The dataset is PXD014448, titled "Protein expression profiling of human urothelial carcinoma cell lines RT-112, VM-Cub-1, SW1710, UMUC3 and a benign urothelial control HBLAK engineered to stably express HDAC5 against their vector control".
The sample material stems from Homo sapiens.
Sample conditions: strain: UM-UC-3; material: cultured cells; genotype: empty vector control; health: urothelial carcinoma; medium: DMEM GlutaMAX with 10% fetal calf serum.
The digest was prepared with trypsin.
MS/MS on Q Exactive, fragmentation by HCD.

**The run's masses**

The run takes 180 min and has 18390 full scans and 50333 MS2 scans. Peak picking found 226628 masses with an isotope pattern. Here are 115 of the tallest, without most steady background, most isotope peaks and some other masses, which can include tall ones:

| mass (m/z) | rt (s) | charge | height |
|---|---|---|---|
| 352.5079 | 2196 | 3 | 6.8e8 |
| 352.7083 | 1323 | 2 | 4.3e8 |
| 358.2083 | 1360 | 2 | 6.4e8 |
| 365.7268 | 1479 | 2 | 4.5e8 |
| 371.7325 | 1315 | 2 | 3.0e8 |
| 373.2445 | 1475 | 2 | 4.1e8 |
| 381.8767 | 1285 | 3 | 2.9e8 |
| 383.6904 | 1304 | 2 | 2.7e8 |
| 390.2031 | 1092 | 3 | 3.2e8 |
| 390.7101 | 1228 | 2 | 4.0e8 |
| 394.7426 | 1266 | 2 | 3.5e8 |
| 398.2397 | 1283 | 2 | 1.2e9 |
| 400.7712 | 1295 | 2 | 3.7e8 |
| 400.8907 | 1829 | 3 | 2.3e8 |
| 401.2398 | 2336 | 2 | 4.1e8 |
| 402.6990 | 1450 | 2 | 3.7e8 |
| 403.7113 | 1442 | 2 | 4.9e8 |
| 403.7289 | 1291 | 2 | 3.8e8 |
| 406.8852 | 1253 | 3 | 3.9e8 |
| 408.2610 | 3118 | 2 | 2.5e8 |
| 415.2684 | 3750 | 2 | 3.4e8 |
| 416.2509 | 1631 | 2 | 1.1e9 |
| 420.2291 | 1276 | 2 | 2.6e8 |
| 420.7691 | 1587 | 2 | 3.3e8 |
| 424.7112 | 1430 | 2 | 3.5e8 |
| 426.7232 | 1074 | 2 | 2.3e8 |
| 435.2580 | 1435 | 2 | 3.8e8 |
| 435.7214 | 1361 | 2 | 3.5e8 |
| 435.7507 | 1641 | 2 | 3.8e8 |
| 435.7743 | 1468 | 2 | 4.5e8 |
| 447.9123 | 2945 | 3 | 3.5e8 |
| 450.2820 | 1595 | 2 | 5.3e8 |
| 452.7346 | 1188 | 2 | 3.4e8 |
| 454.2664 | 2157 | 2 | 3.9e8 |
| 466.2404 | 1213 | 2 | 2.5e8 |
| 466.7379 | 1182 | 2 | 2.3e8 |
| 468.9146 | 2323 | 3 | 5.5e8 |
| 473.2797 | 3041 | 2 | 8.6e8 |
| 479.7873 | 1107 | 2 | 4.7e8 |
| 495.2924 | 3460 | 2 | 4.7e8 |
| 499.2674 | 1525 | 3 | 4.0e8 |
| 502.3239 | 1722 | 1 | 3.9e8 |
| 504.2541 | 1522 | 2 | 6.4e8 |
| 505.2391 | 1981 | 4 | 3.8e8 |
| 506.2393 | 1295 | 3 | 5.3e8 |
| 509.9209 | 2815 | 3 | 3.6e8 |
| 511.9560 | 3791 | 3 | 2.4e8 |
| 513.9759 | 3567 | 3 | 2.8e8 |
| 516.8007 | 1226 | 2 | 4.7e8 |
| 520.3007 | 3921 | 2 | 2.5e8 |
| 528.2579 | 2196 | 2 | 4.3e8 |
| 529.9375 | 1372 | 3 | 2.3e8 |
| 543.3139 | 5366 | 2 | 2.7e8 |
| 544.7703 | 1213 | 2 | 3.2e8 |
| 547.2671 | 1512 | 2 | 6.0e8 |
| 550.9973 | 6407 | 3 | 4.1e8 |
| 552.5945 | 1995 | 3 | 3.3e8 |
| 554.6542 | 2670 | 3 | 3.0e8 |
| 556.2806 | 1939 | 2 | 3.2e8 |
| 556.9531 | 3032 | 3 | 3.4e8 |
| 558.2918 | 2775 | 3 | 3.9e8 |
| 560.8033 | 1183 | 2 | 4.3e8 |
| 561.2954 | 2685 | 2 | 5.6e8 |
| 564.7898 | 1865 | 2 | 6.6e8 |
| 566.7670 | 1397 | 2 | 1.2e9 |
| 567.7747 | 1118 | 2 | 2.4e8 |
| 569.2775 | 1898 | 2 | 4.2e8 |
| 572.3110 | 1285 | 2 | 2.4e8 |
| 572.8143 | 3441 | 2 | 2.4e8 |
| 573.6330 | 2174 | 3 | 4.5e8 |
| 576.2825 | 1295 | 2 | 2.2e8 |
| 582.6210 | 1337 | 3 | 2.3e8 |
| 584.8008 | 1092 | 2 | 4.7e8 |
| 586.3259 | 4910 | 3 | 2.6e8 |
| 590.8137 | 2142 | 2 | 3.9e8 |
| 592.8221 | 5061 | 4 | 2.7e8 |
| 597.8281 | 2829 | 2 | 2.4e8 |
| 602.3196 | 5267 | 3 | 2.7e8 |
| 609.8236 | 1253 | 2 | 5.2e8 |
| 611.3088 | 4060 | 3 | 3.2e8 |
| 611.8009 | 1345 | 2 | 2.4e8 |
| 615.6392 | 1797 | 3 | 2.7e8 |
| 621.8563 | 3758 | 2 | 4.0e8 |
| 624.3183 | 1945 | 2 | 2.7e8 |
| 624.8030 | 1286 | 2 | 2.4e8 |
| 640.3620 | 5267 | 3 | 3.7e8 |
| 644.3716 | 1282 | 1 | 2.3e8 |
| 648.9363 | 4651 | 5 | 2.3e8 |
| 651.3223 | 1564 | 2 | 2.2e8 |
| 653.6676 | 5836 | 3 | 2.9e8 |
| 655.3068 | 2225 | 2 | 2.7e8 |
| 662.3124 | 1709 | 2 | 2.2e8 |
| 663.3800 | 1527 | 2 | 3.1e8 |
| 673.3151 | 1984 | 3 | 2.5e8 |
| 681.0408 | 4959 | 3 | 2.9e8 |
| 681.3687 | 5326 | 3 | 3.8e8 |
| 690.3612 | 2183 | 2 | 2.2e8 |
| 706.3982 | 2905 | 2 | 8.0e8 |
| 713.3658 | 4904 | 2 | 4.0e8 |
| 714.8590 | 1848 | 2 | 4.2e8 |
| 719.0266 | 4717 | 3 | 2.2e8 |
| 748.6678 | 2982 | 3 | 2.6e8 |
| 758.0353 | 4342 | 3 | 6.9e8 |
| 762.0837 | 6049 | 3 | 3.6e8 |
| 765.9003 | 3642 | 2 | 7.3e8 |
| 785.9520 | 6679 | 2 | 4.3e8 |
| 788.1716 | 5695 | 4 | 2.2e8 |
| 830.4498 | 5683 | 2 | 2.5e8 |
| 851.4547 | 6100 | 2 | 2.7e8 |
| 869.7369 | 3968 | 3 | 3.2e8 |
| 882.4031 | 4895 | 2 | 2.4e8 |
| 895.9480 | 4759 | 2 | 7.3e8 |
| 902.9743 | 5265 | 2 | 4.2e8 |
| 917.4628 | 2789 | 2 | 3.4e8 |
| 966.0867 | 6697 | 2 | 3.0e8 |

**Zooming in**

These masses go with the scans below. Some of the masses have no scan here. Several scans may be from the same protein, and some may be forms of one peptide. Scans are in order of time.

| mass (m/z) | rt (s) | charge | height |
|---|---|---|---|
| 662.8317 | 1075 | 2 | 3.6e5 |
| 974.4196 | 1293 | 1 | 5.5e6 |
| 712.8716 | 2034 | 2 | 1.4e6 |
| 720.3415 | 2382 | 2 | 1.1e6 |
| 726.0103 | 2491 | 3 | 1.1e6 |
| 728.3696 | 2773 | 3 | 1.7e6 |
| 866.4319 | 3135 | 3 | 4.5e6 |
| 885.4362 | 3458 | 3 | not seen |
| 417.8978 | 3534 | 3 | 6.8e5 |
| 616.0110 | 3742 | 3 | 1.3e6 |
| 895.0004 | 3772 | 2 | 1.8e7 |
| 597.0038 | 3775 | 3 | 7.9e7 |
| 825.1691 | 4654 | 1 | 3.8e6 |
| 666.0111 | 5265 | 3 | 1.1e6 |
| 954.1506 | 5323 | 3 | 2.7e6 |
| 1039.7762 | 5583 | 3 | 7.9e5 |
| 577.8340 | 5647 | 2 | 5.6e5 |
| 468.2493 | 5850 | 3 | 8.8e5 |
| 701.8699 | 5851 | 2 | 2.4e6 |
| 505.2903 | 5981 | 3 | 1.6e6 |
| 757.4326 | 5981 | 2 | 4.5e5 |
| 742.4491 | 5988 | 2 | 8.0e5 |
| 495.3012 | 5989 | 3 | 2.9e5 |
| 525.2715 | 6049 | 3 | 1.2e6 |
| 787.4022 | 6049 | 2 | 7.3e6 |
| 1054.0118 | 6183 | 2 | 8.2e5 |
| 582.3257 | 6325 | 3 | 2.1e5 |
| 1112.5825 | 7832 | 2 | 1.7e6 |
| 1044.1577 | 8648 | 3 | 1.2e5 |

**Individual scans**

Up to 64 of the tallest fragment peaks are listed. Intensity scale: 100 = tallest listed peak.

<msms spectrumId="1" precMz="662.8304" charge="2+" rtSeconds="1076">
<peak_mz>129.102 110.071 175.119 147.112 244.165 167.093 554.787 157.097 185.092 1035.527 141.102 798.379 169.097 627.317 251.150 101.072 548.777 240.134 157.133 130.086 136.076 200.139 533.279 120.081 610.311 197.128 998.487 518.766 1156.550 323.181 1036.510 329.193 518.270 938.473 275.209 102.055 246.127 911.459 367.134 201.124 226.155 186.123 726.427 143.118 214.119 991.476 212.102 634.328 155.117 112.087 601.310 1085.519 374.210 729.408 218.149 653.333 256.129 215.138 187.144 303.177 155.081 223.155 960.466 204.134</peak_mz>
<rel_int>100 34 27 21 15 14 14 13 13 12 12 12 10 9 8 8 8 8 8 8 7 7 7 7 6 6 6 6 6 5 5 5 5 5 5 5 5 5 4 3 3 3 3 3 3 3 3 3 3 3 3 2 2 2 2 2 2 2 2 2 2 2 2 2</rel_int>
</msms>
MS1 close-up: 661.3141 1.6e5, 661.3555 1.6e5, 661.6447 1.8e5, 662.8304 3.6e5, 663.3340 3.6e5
Marked peaks: imm. Q = 101.07; imm. E = 102.06; imm. H = 110.07; imm. R-NH3 = 112.09; a2 = 141.10; b2 = 169.10; y1 = 175.12; b3 = 240.13; internal-PAS = 256.13; y3 = 303.18; y12^2 = 627.32; y7 = 798.38; y8 = 911.46; y9 = 998.49; y10 = 1085.52; y11 = 1156.55
Best candidate: APASSLHTQEAGR
Match probability: 0.90
Source protein: Supervillin (SVIL, O95425)

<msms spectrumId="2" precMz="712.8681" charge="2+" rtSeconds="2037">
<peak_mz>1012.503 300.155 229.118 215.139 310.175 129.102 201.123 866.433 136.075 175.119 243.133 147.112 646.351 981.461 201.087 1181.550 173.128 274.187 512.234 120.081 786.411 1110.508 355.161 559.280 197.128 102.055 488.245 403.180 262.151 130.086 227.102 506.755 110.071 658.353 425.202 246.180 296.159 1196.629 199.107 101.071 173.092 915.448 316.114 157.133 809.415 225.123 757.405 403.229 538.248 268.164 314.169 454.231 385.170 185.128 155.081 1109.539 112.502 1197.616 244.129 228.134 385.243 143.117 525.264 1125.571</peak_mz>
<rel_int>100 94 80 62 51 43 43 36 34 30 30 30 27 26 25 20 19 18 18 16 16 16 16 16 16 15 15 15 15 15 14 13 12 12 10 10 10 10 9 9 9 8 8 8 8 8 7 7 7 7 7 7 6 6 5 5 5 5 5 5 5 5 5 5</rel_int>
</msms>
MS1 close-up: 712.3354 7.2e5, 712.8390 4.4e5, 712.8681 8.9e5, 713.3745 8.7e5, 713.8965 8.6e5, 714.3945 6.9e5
Marked peaks: imm. Q = 101.07; imm. E = 102.06; y1 = 175.12; a2 = 201.12; b2 = 229.12; y2 = 262.15; internal-VAP = 268.16; b3 = 300.16; internal-PEQ = 355.16; internal-APES = 385.17; internal-PEQV = 454.23; y4 = 488.25; y9^2 = 506.76; internal-PEQVA = 525.26; y5 = 559.28; y6 = 658.35; y7 = 786.41; y8 = 915.45; y9 = 1012.50; y11 = 1196.63
Best candidate: VEALPEQVAPESR
Match probability: 0.90
Source protein: Nucleus accumbens-associated protein 1 (NACC1, Q96RE7)
Probable second peptide in the scan: ELAEDGYSGVEVR [z=2] - b2 = 243.13; y2 = 274.19; b3 = 314.17; y3 = 403.23; y6 = 646.35; y7 = 809.42; y8 = 866.43; y9 = 981.46; y10 = 1110.51

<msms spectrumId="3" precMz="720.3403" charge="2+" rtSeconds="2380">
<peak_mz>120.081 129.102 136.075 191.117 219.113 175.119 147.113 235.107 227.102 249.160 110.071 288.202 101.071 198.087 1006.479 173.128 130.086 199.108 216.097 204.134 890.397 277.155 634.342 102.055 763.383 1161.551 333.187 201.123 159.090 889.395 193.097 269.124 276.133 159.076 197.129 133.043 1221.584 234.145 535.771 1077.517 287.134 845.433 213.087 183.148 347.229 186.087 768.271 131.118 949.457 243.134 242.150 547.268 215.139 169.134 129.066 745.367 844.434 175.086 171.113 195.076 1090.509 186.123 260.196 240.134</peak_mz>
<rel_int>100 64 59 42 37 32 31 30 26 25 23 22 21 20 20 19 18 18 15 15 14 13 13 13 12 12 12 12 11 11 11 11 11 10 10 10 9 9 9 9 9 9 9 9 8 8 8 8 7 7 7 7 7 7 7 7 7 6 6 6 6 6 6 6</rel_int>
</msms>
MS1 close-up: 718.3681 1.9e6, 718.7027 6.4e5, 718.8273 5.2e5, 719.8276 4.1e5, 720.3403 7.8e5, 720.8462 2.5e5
Marked peaks: imm. E = 102.06; imm. F = 120.08; y1-H2O = 129.10; y1-NH3 = 130.09; y1 = 147.11; imm. W = 159.09; a2 = 191.12; internal-AGS-H2O = 198.09; internal-AGS = 216.10; b2 = 219.11; y2 = 260.20; b3 = 276.13; internal-AGSA = 287.13; y3 = 347.23; y6 = 634.34; y7-H2O = 745.37; y7 = 763.38; y8 = 949.46; y9 = 1006.48; y10 = 1077.52; y12 = 1221.58
Best candidate: FAGSAGWEGTESLK
Match probability: 0.99
Source protein: Protein Red (IK, Q13123)

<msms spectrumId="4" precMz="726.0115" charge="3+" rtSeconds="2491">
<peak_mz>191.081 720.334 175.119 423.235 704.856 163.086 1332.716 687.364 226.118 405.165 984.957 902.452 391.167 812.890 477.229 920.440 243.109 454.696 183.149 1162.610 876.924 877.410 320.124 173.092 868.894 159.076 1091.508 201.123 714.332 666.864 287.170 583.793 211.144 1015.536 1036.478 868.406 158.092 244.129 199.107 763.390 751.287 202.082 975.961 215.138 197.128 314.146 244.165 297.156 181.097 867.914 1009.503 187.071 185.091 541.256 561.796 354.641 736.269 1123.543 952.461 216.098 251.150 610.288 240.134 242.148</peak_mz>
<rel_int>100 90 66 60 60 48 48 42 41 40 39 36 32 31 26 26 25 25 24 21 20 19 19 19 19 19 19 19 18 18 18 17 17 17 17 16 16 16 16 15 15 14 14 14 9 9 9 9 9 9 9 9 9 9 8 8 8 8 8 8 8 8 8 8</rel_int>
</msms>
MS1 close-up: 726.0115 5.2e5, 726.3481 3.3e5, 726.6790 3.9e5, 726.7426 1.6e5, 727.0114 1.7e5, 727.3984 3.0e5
Marked peaks: y1-NH3 = 158.09; y1 = 175.12; b3-NH3 = 320.12; y3 = 423.24; y9^2 = 583.79; y11^2 = 704.86; parent-NH3^3 = 720.33; b7-NH3 = 751.29; y13^2 = 812.89; y14-H2O^2 = 867.91; y14^2 = 876.92; y15^2 = 920.44; y8-NH3 = 1036.48
Best candidate: KGESQTDIEITREEDFTR and a sodium ion in place of a proton (+21.982 Da), position not fixed by the fragments
Match probability: 0.90
Source protein: T-complex protein 1 subunit gamma (CCT3, P49368)

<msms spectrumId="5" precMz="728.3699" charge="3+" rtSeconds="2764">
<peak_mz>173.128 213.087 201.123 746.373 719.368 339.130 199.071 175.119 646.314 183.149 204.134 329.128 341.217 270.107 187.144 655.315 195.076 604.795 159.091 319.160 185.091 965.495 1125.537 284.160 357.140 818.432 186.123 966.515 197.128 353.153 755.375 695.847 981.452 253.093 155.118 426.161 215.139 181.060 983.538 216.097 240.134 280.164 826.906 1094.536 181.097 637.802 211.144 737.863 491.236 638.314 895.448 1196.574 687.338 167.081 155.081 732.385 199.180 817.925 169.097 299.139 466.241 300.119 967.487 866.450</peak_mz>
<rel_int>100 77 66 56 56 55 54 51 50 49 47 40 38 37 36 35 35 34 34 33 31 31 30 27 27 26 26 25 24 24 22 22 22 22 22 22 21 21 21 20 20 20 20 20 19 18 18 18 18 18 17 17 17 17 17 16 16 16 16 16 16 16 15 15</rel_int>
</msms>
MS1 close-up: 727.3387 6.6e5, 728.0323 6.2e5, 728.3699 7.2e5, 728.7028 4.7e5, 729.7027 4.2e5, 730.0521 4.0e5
Marked peaks: b2-NH3 = 199.07; y2-H2O = 201.12; b2 = 216.10; internal-PDG = 270.11; internal-VSP = 284.16; internal-SPD = 300.12; b3 = 353.15; internal-SPDG = 357.14; b4 = 466.24; b11^2 = 604.80; b12-H2O^2 = 646.31; b12^2 = 655.32; b13-H2O^2 = 695.85; b14-H2O^2 = 746.37; b14^2 = 755.38; b9 = 981.45; b10 = 1094.54
Best candidate: TNHIGHTGYLNTVTVSPDGSL
Match probability: 0.80
Source protein: Small ribosomal subunit protein RACK1 (RACK1, P63244), if the peptide is right

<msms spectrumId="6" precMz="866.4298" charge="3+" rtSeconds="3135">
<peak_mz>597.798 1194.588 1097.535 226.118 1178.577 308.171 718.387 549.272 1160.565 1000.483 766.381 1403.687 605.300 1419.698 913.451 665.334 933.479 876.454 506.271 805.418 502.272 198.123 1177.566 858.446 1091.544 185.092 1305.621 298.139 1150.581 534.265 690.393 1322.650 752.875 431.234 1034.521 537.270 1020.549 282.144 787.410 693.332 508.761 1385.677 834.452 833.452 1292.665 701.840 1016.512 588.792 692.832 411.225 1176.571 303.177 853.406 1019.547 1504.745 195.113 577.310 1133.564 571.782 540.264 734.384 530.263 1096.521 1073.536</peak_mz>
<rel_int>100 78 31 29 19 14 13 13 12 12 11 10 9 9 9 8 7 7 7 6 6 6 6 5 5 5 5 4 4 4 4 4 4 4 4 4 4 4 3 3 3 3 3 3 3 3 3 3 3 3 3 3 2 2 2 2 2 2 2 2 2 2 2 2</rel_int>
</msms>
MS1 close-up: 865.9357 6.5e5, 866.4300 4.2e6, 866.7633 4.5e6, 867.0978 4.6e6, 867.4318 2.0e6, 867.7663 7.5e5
Marked peaks: internal-SP = 185.09; internal-PP = 195.11; internal-PQ-CO = 198.12; internal-PQ = 226.12; internal-PPS = 282.14; internal-PEA = 298.14; y2 = 303.18; b3 = 308.17; internal-PEAL = 411.23; y3 = 431.23; y4 = 502.27; a5 = 506.27; b11-H2O^2 = 508.76; internal-PPSFT = 530.26; b5 = 534.27; b12-H2O^2 = 537.27; y9-H2O^2 = 540.26; y9^2 = 549.27; a6 = 577.31; y10-H2O^2 = 588.79; y10^2 = 597.80; b6 = 605.30; y5 = 665.33; a7 = 690.39; y12-NH3^2 = 701.84; b7 = 718.39; y6 = 766.38; b8-H2O = 787.41; b8 = 805.42; b9-H2O = 858.45; b9 = 876.45; y7 = 913.45; b10 = 933.48; y8 = 1000.48; b11-H2O = 1016.51; b11 = 1034.52; b12-H2O = 1073.54; b12 = 1091.54; y9 = 1097.54; a13 = 1150.58; b13-H2O = 1160.57; y10-H2O = 1176.57; y10-NH3 = 1177.57; b13 = 1178.58; y10 = 1194.59; y11-NH3 = 1305.62; y11 = 1322.65; b15-H2O = 1385.68; b15 = 1403.69; y12 = 1419.70
Best candidate: LGHPEALSAGTGSPQPPSFTYAQQR
Match probability: 0.99
Source protein: Zyxin (ZYX, Q15942)

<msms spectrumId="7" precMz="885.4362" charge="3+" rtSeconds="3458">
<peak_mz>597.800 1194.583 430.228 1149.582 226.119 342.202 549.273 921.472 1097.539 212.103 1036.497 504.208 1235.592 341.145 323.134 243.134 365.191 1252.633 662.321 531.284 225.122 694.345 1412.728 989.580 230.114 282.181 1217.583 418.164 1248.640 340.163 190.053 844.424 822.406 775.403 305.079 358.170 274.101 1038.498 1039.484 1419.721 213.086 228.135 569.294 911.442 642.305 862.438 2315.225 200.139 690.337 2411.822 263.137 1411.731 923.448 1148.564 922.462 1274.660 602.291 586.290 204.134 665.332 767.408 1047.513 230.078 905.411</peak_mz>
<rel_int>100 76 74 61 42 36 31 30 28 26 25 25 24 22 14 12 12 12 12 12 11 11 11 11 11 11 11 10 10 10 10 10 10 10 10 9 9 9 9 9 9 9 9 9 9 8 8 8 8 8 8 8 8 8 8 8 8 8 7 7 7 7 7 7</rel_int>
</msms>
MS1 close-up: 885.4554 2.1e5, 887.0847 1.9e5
Marked peaks: internal-AGT-H2O = 212.10; internal-AGT = 230.11; b3 = 365.19; y9^2 = 549.27; internal-PEALSA = 569.29; y10^2 = 597.80; b6 = 662.32; y5 = 665.33; b7 = 775.40; b8-H2O = 844.42; b8 = 862.44; y9 = 1097.54; b12 = 1148.56; y10 = 1194.58; b13-H2O = 1217.58; b13 = 1235.59
Best candidate: LGH(+57.02)PEALSAGTGSPQPPSFTYAQQR
Match probability: 0.15
Next best: (+57.02)-LGHPEALSAGTGSPQPPSFTYAQQR [0.10]
The peaks do not settle the modification site.
Source protein: Zyxin (ZYX, Q15942), if the peptide is right

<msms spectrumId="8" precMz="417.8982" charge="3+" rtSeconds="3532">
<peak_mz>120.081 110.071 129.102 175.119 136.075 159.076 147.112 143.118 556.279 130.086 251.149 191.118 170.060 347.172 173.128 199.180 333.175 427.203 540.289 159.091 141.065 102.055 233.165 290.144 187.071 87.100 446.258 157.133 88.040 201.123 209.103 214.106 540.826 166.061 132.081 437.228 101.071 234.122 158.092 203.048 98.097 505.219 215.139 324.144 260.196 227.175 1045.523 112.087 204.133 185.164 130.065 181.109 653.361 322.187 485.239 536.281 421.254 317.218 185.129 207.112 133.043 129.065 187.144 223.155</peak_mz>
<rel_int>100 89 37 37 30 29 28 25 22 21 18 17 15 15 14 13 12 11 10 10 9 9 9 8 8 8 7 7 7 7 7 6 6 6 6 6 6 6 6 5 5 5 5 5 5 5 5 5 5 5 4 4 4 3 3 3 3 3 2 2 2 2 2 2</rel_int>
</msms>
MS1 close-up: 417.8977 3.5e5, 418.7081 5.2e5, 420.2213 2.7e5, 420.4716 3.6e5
Marked peaks: imm. E = 102.06; y1-H2O = 129.10; y1-NH3 = 130.09; imm. Y = 136.08; y1 = 147.11; y2 = 260.20; y3 = 317.22; y4 = 446.26
Best candidate: TYVESILEGIK
Match probability: 0.90
Source protein: N6-Methyl-AMP deaminase (MAPDA, Q6DHV7)

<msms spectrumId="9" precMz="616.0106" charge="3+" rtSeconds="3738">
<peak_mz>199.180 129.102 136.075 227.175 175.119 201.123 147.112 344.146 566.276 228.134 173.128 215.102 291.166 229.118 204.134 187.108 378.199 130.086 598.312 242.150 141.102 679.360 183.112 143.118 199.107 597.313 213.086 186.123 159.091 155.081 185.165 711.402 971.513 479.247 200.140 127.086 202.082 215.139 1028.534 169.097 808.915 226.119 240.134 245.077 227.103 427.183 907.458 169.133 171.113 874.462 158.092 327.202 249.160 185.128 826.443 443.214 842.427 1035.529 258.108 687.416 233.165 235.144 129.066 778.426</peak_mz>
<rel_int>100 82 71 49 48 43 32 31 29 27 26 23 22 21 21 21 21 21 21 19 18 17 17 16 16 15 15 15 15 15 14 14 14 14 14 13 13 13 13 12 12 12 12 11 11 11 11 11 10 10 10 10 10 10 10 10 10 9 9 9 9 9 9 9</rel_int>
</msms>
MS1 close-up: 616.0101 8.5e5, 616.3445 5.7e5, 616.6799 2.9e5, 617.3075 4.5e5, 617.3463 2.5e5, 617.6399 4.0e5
Marked peaks: none made
Best candidate: none found

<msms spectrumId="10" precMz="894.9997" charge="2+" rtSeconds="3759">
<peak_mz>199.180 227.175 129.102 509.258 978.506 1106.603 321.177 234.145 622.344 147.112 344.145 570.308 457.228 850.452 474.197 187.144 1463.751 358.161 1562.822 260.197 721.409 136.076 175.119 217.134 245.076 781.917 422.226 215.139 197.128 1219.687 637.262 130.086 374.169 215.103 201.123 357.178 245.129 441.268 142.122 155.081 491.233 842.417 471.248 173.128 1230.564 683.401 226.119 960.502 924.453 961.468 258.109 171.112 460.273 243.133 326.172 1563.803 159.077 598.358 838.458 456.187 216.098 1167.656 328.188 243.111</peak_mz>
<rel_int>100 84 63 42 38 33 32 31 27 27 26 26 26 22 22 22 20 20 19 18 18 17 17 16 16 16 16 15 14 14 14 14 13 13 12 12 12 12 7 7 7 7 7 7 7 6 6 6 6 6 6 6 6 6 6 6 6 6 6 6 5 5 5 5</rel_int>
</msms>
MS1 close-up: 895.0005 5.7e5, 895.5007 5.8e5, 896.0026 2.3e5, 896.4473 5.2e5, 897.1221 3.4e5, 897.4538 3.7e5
Marked peaks: y1-H2O = 129.10; y1-NH3 = 130.09; y1 = 147.11; internal-IS-CO = 173.13; a2 = 199.18; internal-IS = 201.12; internal-VD = 215.10; internal-EL-CO = 215.14; b2 = 227.18; y2 = 234.15; internal-EL = 243.13; internal-DE = 245.08; internal-QE = 258.11; y3 = 321.18; internal-IVD = 328.19; internal-VDE = 344.15; internal-QEV = 357.18; internal-DEL = 358.16; y4 = 422.23; b4 = 441.27; internal-IVDE = 457.23; y5 = 509.26; b5 = 570.31; y6 = 622.34; b6 = 683.40; y7 = 721.41; y14^2 = 781.92; y15^2 = 838.46; y8 = 850.45; y9-H2O = 960.50; y9-NH3 = 961.47; y9 = 978.51; y10 = 1106.60; b10 = 1167.66; y11 = 1219.69; y13 = 1463.75; y14 = 1562.82
Best candidate: IIVDELKQEVISTSSK
Match probability: 0.99
Source protein: Small ribosomal subunit protein RACK1 (RACK1, P63244)

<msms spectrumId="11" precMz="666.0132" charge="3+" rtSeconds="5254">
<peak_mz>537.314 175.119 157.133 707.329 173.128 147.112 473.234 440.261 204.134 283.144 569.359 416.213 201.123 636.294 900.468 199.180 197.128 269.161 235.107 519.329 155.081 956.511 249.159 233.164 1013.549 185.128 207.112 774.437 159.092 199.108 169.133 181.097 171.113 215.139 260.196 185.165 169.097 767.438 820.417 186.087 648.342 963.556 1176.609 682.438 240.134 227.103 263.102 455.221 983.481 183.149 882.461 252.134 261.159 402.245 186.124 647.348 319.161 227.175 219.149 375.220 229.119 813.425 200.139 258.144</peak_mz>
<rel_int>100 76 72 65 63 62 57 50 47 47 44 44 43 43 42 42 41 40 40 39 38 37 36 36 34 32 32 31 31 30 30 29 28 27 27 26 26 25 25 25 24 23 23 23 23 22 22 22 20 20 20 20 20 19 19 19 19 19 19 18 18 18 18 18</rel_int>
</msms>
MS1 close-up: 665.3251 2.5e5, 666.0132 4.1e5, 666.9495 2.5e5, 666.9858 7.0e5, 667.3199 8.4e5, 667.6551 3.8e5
Marked peaks: y1 = 147.11; y2-H2O = 186.12; y2 = 204.13; y3 = 319.16; y4 = 416.21; y5 = 473.23; b5 = 569.36; y6 = 636.29; y7 = 707.33; b7 = 813.43; y8 = 820.42; b8-H2O = 882.46; b8 = 900.47; y9 = 983.48; b9 = 1013.55; b10 = 1176.61
Best candidate: KLDIVEDSIYIAYGPN(+0.98)GK
Match probability: 0.99
Source protein: RNA-binding protein 12 (RBM12, Q9NTZ6)

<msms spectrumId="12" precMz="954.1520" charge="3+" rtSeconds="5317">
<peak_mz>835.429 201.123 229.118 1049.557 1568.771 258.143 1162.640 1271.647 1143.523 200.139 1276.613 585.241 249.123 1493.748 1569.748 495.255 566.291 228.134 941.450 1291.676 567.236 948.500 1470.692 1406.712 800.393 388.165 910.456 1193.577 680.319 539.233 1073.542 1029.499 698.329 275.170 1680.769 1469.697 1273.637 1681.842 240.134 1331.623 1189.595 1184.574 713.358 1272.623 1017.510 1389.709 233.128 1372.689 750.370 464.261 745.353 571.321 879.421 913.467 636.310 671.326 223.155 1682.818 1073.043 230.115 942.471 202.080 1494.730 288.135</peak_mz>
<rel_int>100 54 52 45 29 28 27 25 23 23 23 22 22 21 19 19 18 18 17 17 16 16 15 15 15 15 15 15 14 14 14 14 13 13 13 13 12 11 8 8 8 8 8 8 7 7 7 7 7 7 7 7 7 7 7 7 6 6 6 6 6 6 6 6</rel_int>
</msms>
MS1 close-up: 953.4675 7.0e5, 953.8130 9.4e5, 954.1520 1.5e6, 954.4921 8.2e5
Marked peaks: a2 = 201.12; b2 = 229.12; internal-LNVH = 464.26; y8-H2O^2 = 495.26; b6-H2O = 585.24; b7-H2O = 698.33; y6 = 750.37; y7 = 879.42; y18^2 = 1073.04; y18^2+i = 1073.54; y10 = 1193.58; y22-NH3^2 = 1272.62; y24-NH3^2 = 1372.69; y12 = 1469.70; y12+i = 1470.69; y13 = 1568.77; y14 = 1681.84
Best candidate: VEAN(+0.98)STLLNVHIVFEGEKEFDQNVK
Match probability: 0.60
Next best: VEANSTLLN(+0.98)VHIVFEGEKEFDQNVK [0.15]; VEANSTLLNVHIVFEGEKEFDQNVK picked at isotope +1 [0.05]
Source protein: Cysteine and histidine-rich domain-containing protein 1 (CHORDC1, Q9UHD1), if the peptide is right

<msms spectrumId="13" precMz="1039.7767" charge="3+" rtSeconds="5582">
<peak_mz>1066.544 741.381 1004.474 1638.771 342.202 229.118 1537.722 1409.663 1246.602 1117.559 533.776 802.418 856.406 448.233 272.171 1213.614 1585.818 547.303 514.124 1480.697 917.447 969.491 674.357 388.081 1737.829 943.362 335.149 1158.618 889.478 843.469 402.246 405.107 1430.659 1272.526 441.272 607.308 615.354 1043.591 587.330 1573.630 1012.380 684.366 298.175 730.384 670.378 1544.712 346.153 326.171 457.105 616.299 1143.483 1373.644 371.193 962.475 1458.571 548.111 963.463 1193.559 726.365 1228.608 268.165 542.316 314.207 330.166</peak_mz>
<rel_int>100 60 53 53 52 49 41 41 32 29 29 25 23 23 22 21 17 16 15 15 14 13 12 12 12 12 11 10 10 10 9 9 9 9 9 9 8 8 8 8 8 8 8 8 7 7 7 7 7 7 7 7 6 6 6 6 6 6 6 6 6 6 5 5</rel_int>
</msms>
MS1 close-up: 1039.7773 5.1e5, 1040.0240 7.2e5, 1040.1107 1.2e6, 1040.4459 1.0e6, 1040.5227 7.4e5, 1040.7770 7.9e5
Marked peaks: internal-PLS = 298.18; internal-LSI = 314.21; internal-PLD = 326.17; internal-SIE = 330.17; y2 = 335.15; internal-C(+57.02)GK = 346.15; y6^2 = 371.19; b3 = 388.08; internal-EDC(+57.02) = 405.11; y3 = 448.23; y9^2 = 533.78; y4 = 547.30; b4 = 548.11; y10^2 = 607.31; y5 = 684.37; y6 = 741.38; y7 = 856.41; b8 = 943.36; y8 = 969.49; b9-H2O = 1012.38; y9 = 1066.54; b10 = 1143.48; y10 = 1213.61; b11 = 1272.53; y11 = 1373.64; y12 = 1430.66; b13 = 1458.57; y13 = 1544.71; b14 = 1573.63
Best candidate: C(+39.99)EDC(+57.02)GKPLSIEADDNGC(+57.02)FPLDGHVLC(+57.02)R
Match probability: 0.70
Source protein: Zyxin (ZYX, Q15942), if the peptide is right

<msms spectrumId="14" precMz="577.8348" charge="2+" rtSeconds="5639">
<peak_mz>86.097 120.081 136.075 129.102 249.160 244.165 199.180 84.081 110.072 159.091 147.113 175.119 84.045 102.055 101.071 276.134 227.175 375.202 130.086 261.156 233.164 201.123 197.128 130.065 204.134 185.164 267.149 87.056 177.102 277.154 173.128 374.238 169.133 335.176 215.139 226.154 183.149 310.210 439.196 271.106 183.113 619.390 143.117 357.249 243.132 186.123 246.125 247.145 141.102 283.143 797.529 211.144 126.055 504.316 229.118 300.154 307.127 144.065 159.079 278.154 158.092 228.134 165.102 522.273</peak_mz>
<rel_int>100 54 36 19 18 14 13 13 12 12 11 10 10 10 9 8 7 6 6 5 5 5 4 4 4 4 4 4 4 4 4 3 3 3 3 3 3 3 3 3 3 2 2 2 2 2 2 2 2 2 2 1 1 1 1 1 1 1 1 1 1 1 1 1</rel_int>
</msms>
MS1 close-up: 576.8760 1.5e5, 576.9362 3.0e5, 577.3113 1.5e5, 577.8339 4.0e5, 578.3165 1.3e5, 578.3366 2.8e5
Marked peaks: imm. Q-NH3 = 84.05; imm. K-NH3 = 84.08; imm. L/I = 86.10; imm. Q = 101.07; imm. F = 120.08; y1-H2O = 129.10; y1-NH3 = 130.09; imm. Y = 136.08; y1 = 147.11; internal-LP-CO = 183.15; internal-LP = 211.14; y2-H2O = 226.15; internal-QV = 228.13; y2 = 244.17; internal-VF = 247.15; a2 = 249.16; internal-FQ = 276.13; b2 = 277.15; y3 = 357.25; internal-FQV = 375.20; internal-YFQ = 439.20; y4 = 504.32; internal-FQVF = 522.27
Best candidate: IYFQVFLPK
Match probability: 0.99
Source protein: AN1-type zinc finger protein 1 (ZFAND1, Q8TCF1)

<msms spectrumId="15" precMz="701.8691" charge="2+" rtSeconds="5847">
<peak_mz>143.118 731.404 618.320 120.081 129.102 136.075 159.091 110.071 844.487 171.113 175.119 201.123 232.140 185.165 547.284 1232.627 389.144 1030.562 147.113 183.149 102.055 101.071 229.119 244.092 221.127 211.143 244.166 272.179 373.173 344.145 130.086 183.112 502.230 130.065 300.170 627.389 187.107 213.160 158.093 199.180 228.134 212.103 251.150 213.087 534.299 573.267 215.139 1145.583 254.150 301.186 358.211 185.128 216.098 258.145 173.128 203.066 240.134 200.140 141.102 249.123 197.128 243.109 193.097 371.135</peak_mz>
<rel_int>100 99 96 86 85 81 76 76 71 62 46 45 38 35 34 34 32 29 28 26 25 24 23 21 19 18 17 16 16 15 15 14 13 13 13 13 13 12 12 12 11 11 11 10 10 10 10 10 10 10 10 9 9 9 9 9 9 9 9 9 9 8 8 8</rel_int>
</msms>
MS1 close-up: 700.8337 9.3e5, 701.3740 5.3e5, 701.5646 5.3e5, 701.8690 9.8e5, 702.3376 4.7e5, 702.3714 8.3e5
Marked peaks: imm. E = 102.06; a2 = 143.12; y1-NH3 = 158.09; imm. W = 159.09; b2 = 171.11; y1 = 175.12; internal-IA = 185.13; internal-VS = 187.11; internal-VE-CO = 201.12; internal-SD = 203.07; internal-VE = 229.12; y2 = 232.14; b3-H2O = 240.13; b3 = 258.15; internal-WL = 300.17; internal-SDW-H2O = 371.14; b4 = 373.17; internal-SDW = 389.14; internal-SDWL = 502.23; y5 = 547.28; y6 = 618.32; y7 = 731.40; y8 = 844.49; y9 = 1030.56; y10 = 1145.58; y11 = 1232.63
Best candidate: AVSDWLIASVEGR
Match probability: 0.99
Source protein: BOS complex subunit NCLN (NCLN, Q969V3)

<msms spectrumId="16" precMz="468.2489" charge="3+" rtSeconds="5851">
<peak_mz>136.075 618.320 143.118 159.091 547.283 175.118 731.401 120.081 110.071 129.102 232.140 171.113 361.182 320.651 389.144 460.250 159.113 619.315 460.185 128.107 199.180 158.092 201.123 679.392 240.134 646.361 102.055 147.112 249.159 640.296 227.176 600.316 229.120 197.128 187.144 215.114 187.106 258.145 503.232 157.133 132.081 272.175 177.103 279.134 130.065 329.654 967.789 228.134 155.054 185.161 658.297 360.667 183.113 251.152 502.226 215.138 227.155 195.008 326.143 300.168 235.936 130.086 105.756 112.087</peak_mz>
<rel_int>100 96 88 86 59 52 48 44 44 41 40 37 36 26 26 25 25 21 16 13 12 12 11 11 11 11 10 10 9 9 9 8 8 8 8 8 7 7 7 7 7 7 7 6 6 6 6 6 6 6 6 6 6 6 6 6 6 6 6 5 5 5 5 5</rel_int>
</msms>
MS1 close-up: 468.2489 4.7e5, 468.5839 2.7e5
Same neutral mass as scan 15, at another charge and at about the same time. Recurring here: scan 15's b2, b3, y1, y2, y5, y6 and y7.
Marked peaks: imm. E = 102.06; imm. R-NH3 = 112.09; a2 = 143.12; y1-NH3 = 158.09; imm. W = 159.09; internal-VS-CO = 159.11; b2 = 171.11; y1 = 175.12; internal-VS = 187.11; internal-LI-CO = 199.18; internal-VE-CO = 201.12; y2-NH3 = 215.11; internal-LI = 227.18; internal-VE = 229.12; y2 = 232.14; b3-H2O = 240.13; b3 = 258.15; internal-WL-CO = 272.18; internal-WL = 300.17; y3 = 361.18; internal-SDW = 389.14; y4 = 460.25; internal-SDWL = 502.23; y5 = 547.28; y6 = 618.32; y7 = 731.40
Best candidate: AVSDWLIASVEGR
Match probability: 0.99
Source protein: BOS complex subunit NCLN (NCLN, Q969V3)

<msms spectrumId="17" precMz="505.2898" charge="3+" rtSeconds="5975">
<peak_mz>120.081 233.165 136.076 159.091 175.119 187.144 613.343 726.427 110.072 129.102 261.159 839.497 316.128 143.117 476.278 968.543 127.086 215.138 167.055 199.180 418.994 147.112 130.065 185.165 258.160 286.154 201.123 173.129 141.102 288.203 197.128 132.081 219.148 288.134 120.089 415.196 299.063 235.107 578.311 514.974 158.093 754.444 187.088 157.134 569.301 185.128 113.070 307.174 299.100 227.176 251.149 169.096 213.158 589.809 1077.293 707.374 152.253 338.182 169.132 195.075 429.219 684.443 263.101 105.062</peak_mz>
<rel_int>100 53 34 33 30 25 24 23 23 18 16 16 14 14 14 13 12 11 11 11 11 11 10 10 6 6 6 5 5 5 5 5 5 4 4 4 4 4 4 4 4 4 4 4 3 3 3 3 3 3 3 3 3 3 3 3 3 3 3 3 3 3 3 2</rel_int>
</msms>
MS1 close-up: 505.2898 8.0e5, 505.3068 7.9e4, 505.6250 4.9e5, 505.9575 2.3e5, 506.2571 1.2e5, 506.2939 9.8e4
Marked peaks: imm. H = 110.07; imm. F = 120.08; y1-NH3 = 158.09; imm. W = 159.09; y1 = 175.12; internal-TI-CO = 187.14; internal-TI-H2O = 197.13; internal-IL-CO = 199.18; internal-TI = 215.14; internal-IL = 227.18; a2 = 233.17; internal-LH = 251.15; internal-VW-CO = 258.16; b2 = 261.16; internal-VW = 286.15; internal-WE-CO = 288.13; y2 = 288.20; y5^2 = 307.17; internal-WE = 316.13; internal-LHS = 338.18; internal-VWE = 415.20; y4 = 476.28; y9-NH3^2 = 569.30; y5 = 613.34; y6 = 726.43; y7 = 839.50; y8 = 968.54
Best candidate: LFVWEILHSTIR
Match probability: 0.99
Source protein: Nuclear cap-binding protein subunit 1 (NCBP1, Q09161)

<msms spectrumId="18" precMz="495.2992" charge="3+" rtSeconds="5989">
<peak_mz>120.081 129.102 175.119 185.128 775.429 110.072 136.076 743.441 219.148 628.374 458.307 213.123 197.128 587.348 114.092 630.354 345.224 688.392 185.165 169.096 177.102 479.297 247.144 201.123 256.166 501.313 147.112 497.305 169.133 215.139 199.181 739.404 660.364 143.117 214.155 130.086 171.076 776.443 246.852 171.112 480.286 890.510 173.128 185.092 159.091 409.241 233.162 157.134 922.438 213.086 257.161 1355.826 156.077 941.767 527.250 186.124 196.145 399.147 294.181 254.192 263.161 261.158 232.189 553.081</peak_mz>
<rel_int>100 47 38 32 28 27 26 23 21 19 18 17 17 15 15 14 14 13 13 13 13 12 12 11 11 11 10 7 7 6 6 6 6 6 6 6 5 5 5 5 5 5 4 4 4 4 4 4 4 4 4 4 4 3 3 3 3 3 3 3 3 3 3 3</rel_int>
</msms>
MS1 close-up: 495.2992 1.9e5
Marked peaks: y1 = 175.12; a2 = 214.16; internal-ALA = 256.17; y2-NH3 = 257.16; y5^2 = 294.18; y3 = 345.22; b4-NH3 = 409.24; y4 = 458.31; b5-H2O = 479.30; b5-NH3 = 480.29; b5 = 497.31; y5 = 587.35; y6 = 688.39; y7 = 775.43; y13 = 1355.83
Best candidate: QIALAVLSTELAVR
Match probability: 0.99
Source protein: Multifunctional protein CAD (CAD, P27708)

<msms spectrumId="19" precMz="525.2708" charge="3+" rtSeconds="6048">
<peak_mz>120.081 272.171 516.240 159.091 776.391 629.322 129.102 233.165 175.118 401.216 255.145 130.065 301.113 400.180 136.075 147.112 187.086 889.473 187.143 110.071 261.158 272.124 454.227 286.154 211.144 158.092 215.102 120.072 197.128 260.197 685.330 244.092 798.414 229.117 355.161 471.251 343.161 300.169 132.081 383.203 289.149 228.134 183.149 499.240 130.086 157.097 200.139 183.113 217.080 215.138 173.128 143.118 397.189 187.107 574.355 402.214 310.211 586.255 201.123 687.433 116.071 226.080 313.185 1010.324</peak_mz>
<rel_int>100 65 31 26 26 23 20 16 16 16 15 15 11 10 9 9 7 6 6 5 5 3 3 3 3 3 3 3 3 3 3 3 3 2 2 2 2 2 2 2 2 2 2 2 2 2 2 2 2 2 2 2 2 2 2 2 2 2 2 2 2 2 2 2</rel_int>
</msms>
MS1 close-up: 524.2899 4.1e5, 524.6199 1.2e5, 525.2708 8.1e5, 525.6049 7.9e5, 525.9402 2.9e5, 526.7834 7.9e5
Marked peaks: imm. F = 120.08; a2 = 129.10; b2 = 157.10; y1-NH3 = 158.09; imm. W = 159.09; y1 = 175.12; internal-QV-CO = 200.14; internal-ID-CO = 201.12; internal-QV = 228.13; internal-ID = 229.12; internal-LF-CO = 233.17; internal-DQ = 244.09; y2-NH3 = 255.15; internal-LF = 261.16; b3 = 272.12; y2 = 272.17; internal-VW = 286.15; internal-WL = 300.17; internal-GDQ = 301.11; internal-DQV = 343.16; y3-H2O = 383.20; b4 = 400.18; y3 = 401.22; y4 = 516.24; y5 = 629.32; b6 = 685.33; y6 = 776.39; b7 = 798.41; y7 = 889.47
Best candidate: VGDQVWLFIDEPR
Match probability: 0.99
Source protein: Alanine--tRNA ligase, cytoplasmic (AARS1, P49588)

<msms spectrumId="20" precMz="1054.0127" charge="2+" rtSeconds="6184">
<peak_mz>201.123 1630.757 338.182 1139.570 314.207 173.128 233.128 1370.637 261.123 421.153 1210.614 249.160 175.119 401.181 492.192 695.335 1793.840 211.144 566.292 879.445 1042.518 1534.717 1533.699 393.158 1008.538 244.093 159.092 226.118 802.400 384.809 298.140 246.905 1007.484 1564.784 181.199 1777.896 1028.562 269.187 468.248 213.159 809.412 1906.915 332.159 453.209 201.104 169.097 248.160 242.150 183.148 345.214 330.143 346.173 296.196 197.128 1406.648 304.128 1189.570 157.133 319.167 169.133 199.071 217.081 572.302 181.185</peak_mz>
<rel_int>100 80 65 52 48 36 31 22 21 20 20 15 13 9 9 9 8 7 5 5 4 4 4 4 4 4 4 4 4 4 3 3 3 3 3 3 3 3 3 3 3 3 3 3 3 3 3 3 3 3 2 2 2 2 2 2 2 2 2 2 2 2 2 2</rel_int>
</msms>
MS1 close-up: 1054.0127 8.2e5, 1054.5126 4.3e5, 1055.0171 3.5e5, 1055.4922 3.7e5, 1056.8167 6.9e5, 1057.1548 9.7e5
Marked peaks: internal-AP = 169.10; a2 = 173.13; y1 = 175.12; b2 = 201.12; internal-VL = 213.16; internal-YP-CO = 233.13; internal-YP = 261.12; b3-H2O = 296.20; b3 = 314.21; internal-APY = 332.16; y2 = 338.18; internal-PYC(+57.02) = 421.15; y3 = 453.21; internal-PYC(+57.02)A = 492.19; y4 = 566.29; y5 = 695.34; y8 = 1042.52; y9 = 1139.57; y10 = 1210.61; y11 = 1370.64; y12 = 1533.70; y13 = 1630.76; y15 = 1906.92
Best candidate: TVLYPYC(+57.02)APYALELDYR
Match probability: 0.99
Source protein: 2',5'-phosphodiesterase 12 (PDE12, Q6L8Q7)

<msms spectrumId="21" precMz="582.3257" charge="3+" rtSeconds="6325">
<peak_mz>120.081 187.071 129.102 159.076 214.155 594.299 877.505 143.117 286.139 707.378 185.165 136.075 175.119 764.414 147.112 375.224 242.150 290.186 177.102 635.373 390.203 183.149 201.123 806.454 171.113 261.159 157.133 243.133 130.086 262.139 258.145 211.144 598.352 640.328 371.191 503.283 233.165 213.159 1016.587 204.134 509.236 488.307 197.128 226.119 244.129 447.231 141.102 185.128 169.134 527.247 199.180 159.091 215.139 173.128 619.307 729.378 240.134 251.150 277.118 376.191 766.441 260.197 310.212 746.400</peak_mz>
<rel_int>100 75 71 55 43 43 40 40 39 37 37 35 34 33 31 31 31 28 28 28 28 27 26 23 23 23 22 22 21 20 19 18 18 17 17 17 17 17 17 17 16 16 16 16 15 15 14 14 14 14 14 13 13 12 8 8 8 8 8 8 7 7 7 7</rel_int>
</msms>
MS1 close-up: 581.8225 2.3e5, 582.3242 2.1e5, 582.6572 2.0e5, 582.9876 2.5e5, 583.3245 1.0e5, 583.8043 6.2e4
Marked peaks: imm. F = 120.08; y1 = 175.12; a2 = 214.16; b2 = 242.15; internal-PIV = 310.21; b3 = 371.19; y3 = 376.19; y4 = 447.23; b5-H2O = 527.25; y5 = 594.30; y12-H2O^2 = 635.37; b6-H2O = 640.33; y6 = 707.38; b7 = 729.38; y7 = 806.45; y9 = 1016.59
Best candidate: (+57.02)-ALESSIAPIVIFASNR
Match probability: 0.70
Source protein: RuvB-like 1 (RUVBL1, Q9Y265), if the peptide is right

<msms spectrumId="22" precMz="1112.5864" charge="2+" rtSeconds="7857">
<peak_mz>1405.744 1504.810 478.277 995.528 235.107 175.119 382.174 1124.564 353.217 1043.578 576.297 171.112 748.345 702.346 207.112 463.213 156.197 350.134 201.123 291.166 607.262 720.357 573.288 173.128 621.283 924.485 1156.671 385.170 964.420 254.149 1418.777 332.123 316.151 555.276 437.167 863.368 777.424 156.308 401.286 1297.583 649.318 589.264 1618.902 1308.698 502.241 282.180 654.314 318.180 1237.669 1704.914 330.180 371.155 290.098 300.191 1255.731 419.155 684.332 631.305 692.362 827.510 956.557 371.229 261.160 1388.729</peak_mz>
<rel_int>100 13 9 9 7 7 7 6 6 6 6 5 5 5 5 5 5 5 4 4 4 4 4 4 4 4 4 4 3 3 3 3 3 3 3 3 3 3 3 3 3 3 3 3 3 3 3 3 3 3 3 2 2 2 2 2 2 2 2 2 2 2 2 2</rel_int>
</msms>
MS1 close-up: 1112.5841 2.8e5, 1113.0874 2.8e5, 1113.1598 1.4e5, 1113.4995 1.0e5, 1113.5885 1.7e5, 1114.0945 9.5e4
Marked peaks: b2 = 171.11; internal-SL-CO = 173.13; y1 = 175.12; internal-SL = 201.12; internal-FS-CO = 207.11; internal-FS = 235.11; internal-PAL = 282.18; internal-SDS = 290.10; internal-SLV = 300.19; internal-DSL = 316.15; b3 = 318.18; internal-FSD-H2O = 332.12; internal-FSD = 350.13; internal-FSDS = 437.17; y4 = 478.28; b6-H2O = 589.26; a7 = 692.36; b7-H2O = 702.35; b7 = 720.36; y7 = 777.42; y8 = 924.49; y9 = 995.53; y10 = 1124.56; y11 = 1237.67; y12 = 1308.70; y13-NH3 = 1388.73; y13 = 1405.74; y14 = 1504.81; y16 = 1704.91
Best candidate: AVFSDSLVPALEAFGLEGVFR
Match probability: 0.99
Source protein: 2',5'-phosphodiesterase 12 (PDE12, Q6L8Q7)

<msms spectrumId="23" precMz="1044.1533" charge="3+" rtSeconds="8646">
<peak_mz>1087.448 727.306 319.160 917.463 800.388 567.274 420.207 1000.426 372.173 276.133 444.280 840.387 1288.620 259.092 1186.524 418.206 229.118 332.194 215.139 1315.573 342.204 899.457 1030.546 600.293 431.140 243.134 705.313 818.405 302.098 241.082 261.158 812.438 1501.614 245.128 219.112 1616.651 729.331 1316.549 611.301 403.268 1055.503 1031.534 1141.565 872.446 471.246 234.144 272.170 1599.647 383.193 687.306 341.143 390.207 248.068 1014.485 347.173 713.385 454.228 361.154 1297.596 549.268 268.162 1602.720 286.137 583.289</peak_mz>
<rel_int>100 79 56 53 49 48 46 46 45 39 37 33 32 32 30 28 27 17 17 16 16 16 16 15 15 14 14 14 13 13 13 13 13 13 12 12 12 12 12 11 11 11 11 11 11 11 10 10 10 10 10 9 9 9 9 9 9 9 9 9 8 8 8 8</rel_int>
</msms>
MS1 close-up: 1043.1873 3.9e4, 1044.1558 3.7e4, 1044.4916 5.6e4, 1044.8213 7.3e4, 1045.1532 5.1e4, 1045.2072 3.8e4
Marked peaks: internal-TI = 215.14; b2 = 219.11; internal-LD = 229.12; internal-EE-H2O = 241.08; internal-IE = 243.13; internal-SC(+57.02) = 248.07; internal-EE = 259.09; b3 = 276.13; internal-LDG = 286.14; internal-DGE = 302.10; y3 = 319.16; b4 = 347.17; internal-SC(+57.02)L = 361.15; internal-IEE = 372.17; b5 = 418.21; y4 = 420.21; internal-DGEE = 431.14; internal-VIEE = 471.25; y5-H2O = 549.27; y5 = 567.27; b8-H2O = 687.31; b8 = 705.31; y6 = 727.31; b9-H2O = 800.39; b9 = 818.41; y7 = 840.39; b10-H2O = 899.46; b10 = 917.46; y8 = 1000.43; b11 = 1030.55; y9 = 1087.45; y10 = 1186.52; b13 = 1288.62; y11 = 1315.57; y13 = 1501.61; y14-NH3 = 1599.65; y14 = 1616.65
Best candidate: AFGAAGETIVIEELLDGEEVSC(+57.02)LC(+57.02)FTDGK
Match probability: 0.99
Source protein: Trifunctional purine biosynthetic protein adenosine-3 (GART, P22102)

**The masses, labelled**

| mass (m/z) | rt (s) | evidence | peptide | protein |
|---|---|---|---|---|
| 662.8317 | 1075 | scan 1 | APASSLHTQEAGR | SVIL |
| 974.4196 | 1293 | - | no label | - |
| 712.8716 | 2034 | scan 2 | VEALPEQVAPESR | NACC1 |
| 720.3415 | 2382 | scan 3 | FAGSAGWEGTESLK | IK |
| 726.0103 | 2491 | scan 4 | KGESQTDIEITREEDFTR, carrying a sodium ion in place of a proton (+21.982 Da) at an undetermined site | CCT3 |
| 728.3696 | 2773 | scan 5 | TNHIGHTGYLNTVTVSPDGSL (uncertain) | RACK1, if the peptide is right |
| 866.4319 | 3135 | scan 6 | LGHPEALSAGTGSPQPPSFTYAQQR | ZYX |
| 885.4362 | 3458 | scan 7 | LGH(+57.02)PEALSAGTGSPQPPSFTYAQQR (only a guess) | ZYX, if the peptide is right |
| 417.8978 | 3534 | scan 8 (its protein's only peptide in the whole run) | TYVESILEGIK | MAPDA (rests on one peptide) |
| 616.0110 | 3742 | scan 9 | no label | - |
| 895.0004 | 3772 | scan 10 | IIVDELKQEVISTSSK | RACK1 |
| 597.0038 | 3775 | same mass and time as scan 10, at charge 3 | IIVDELKQEVISTSSK | RACK1 |
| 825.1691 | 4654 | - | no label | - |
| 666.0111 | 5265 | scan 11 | KLDIVEDSIYIAYGPN(+0.98)GK | RBM12 |
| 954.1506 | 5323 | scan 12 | VEAN(+0.98)STLLNVHIVFEGEKEFDQNVK (uncertain) | CHORDC1, if the peptide is right |
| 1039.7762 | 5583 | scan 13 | C(+39.99)EDC(+57.02)GKPLSIEADDNGC(+57.02)FPLDGHVLC(+57.02)R (uncertain) | ZYX, if the peptide is right |
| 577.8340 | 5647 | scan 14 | IYFQVFLPK | ZFAND1 |
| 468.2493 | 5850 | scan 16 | AVSDWLIASVEGR | NCLN |
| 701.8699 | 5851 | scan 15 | AVSDWLIASVEGR | NCLN |
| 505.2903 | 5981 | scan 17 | LFVWEILHSTIR | NCBP1 |
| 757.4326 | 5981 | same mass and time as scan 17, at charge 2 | LFVWEILHSTIR | NCBP1 |
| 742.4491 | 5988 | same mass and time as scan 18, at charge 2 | QIALAVLSTELAVR | CAD |
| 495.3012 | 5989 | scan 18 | QIALAVLSTELAVR | CAD |
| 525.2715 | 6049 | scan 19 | VGDQVWLFIDEPR | AARS1 |
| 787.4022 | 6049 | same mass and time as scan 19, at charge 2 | VGDQVWLFIDEPR | AARS1 |
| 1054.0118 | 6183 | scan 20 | TVLYPYC(+57.02)APYALELDYR | PDE12 |
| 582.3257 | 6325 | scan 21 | (+57.02)-ALESSIAPIVIFASNR (uncertain) | RUVBL1, if the peptide is right |
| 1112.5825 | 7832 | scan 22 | AVFSDSLVPALEAFGLEGVFR | PDE12 |
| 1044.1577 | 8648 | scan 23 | AFGAAGETIVIEELLDGEEVSC(+57.02)LC(+57.02)FTDGK | GART |

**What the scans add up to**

- Scans 20 and 22: 2 peptides of 2',5'-phosphodiesterase 12 (PDE12, Q6L8Q7). These scans cover residues 315-331 and 355-375 of its 609 residues.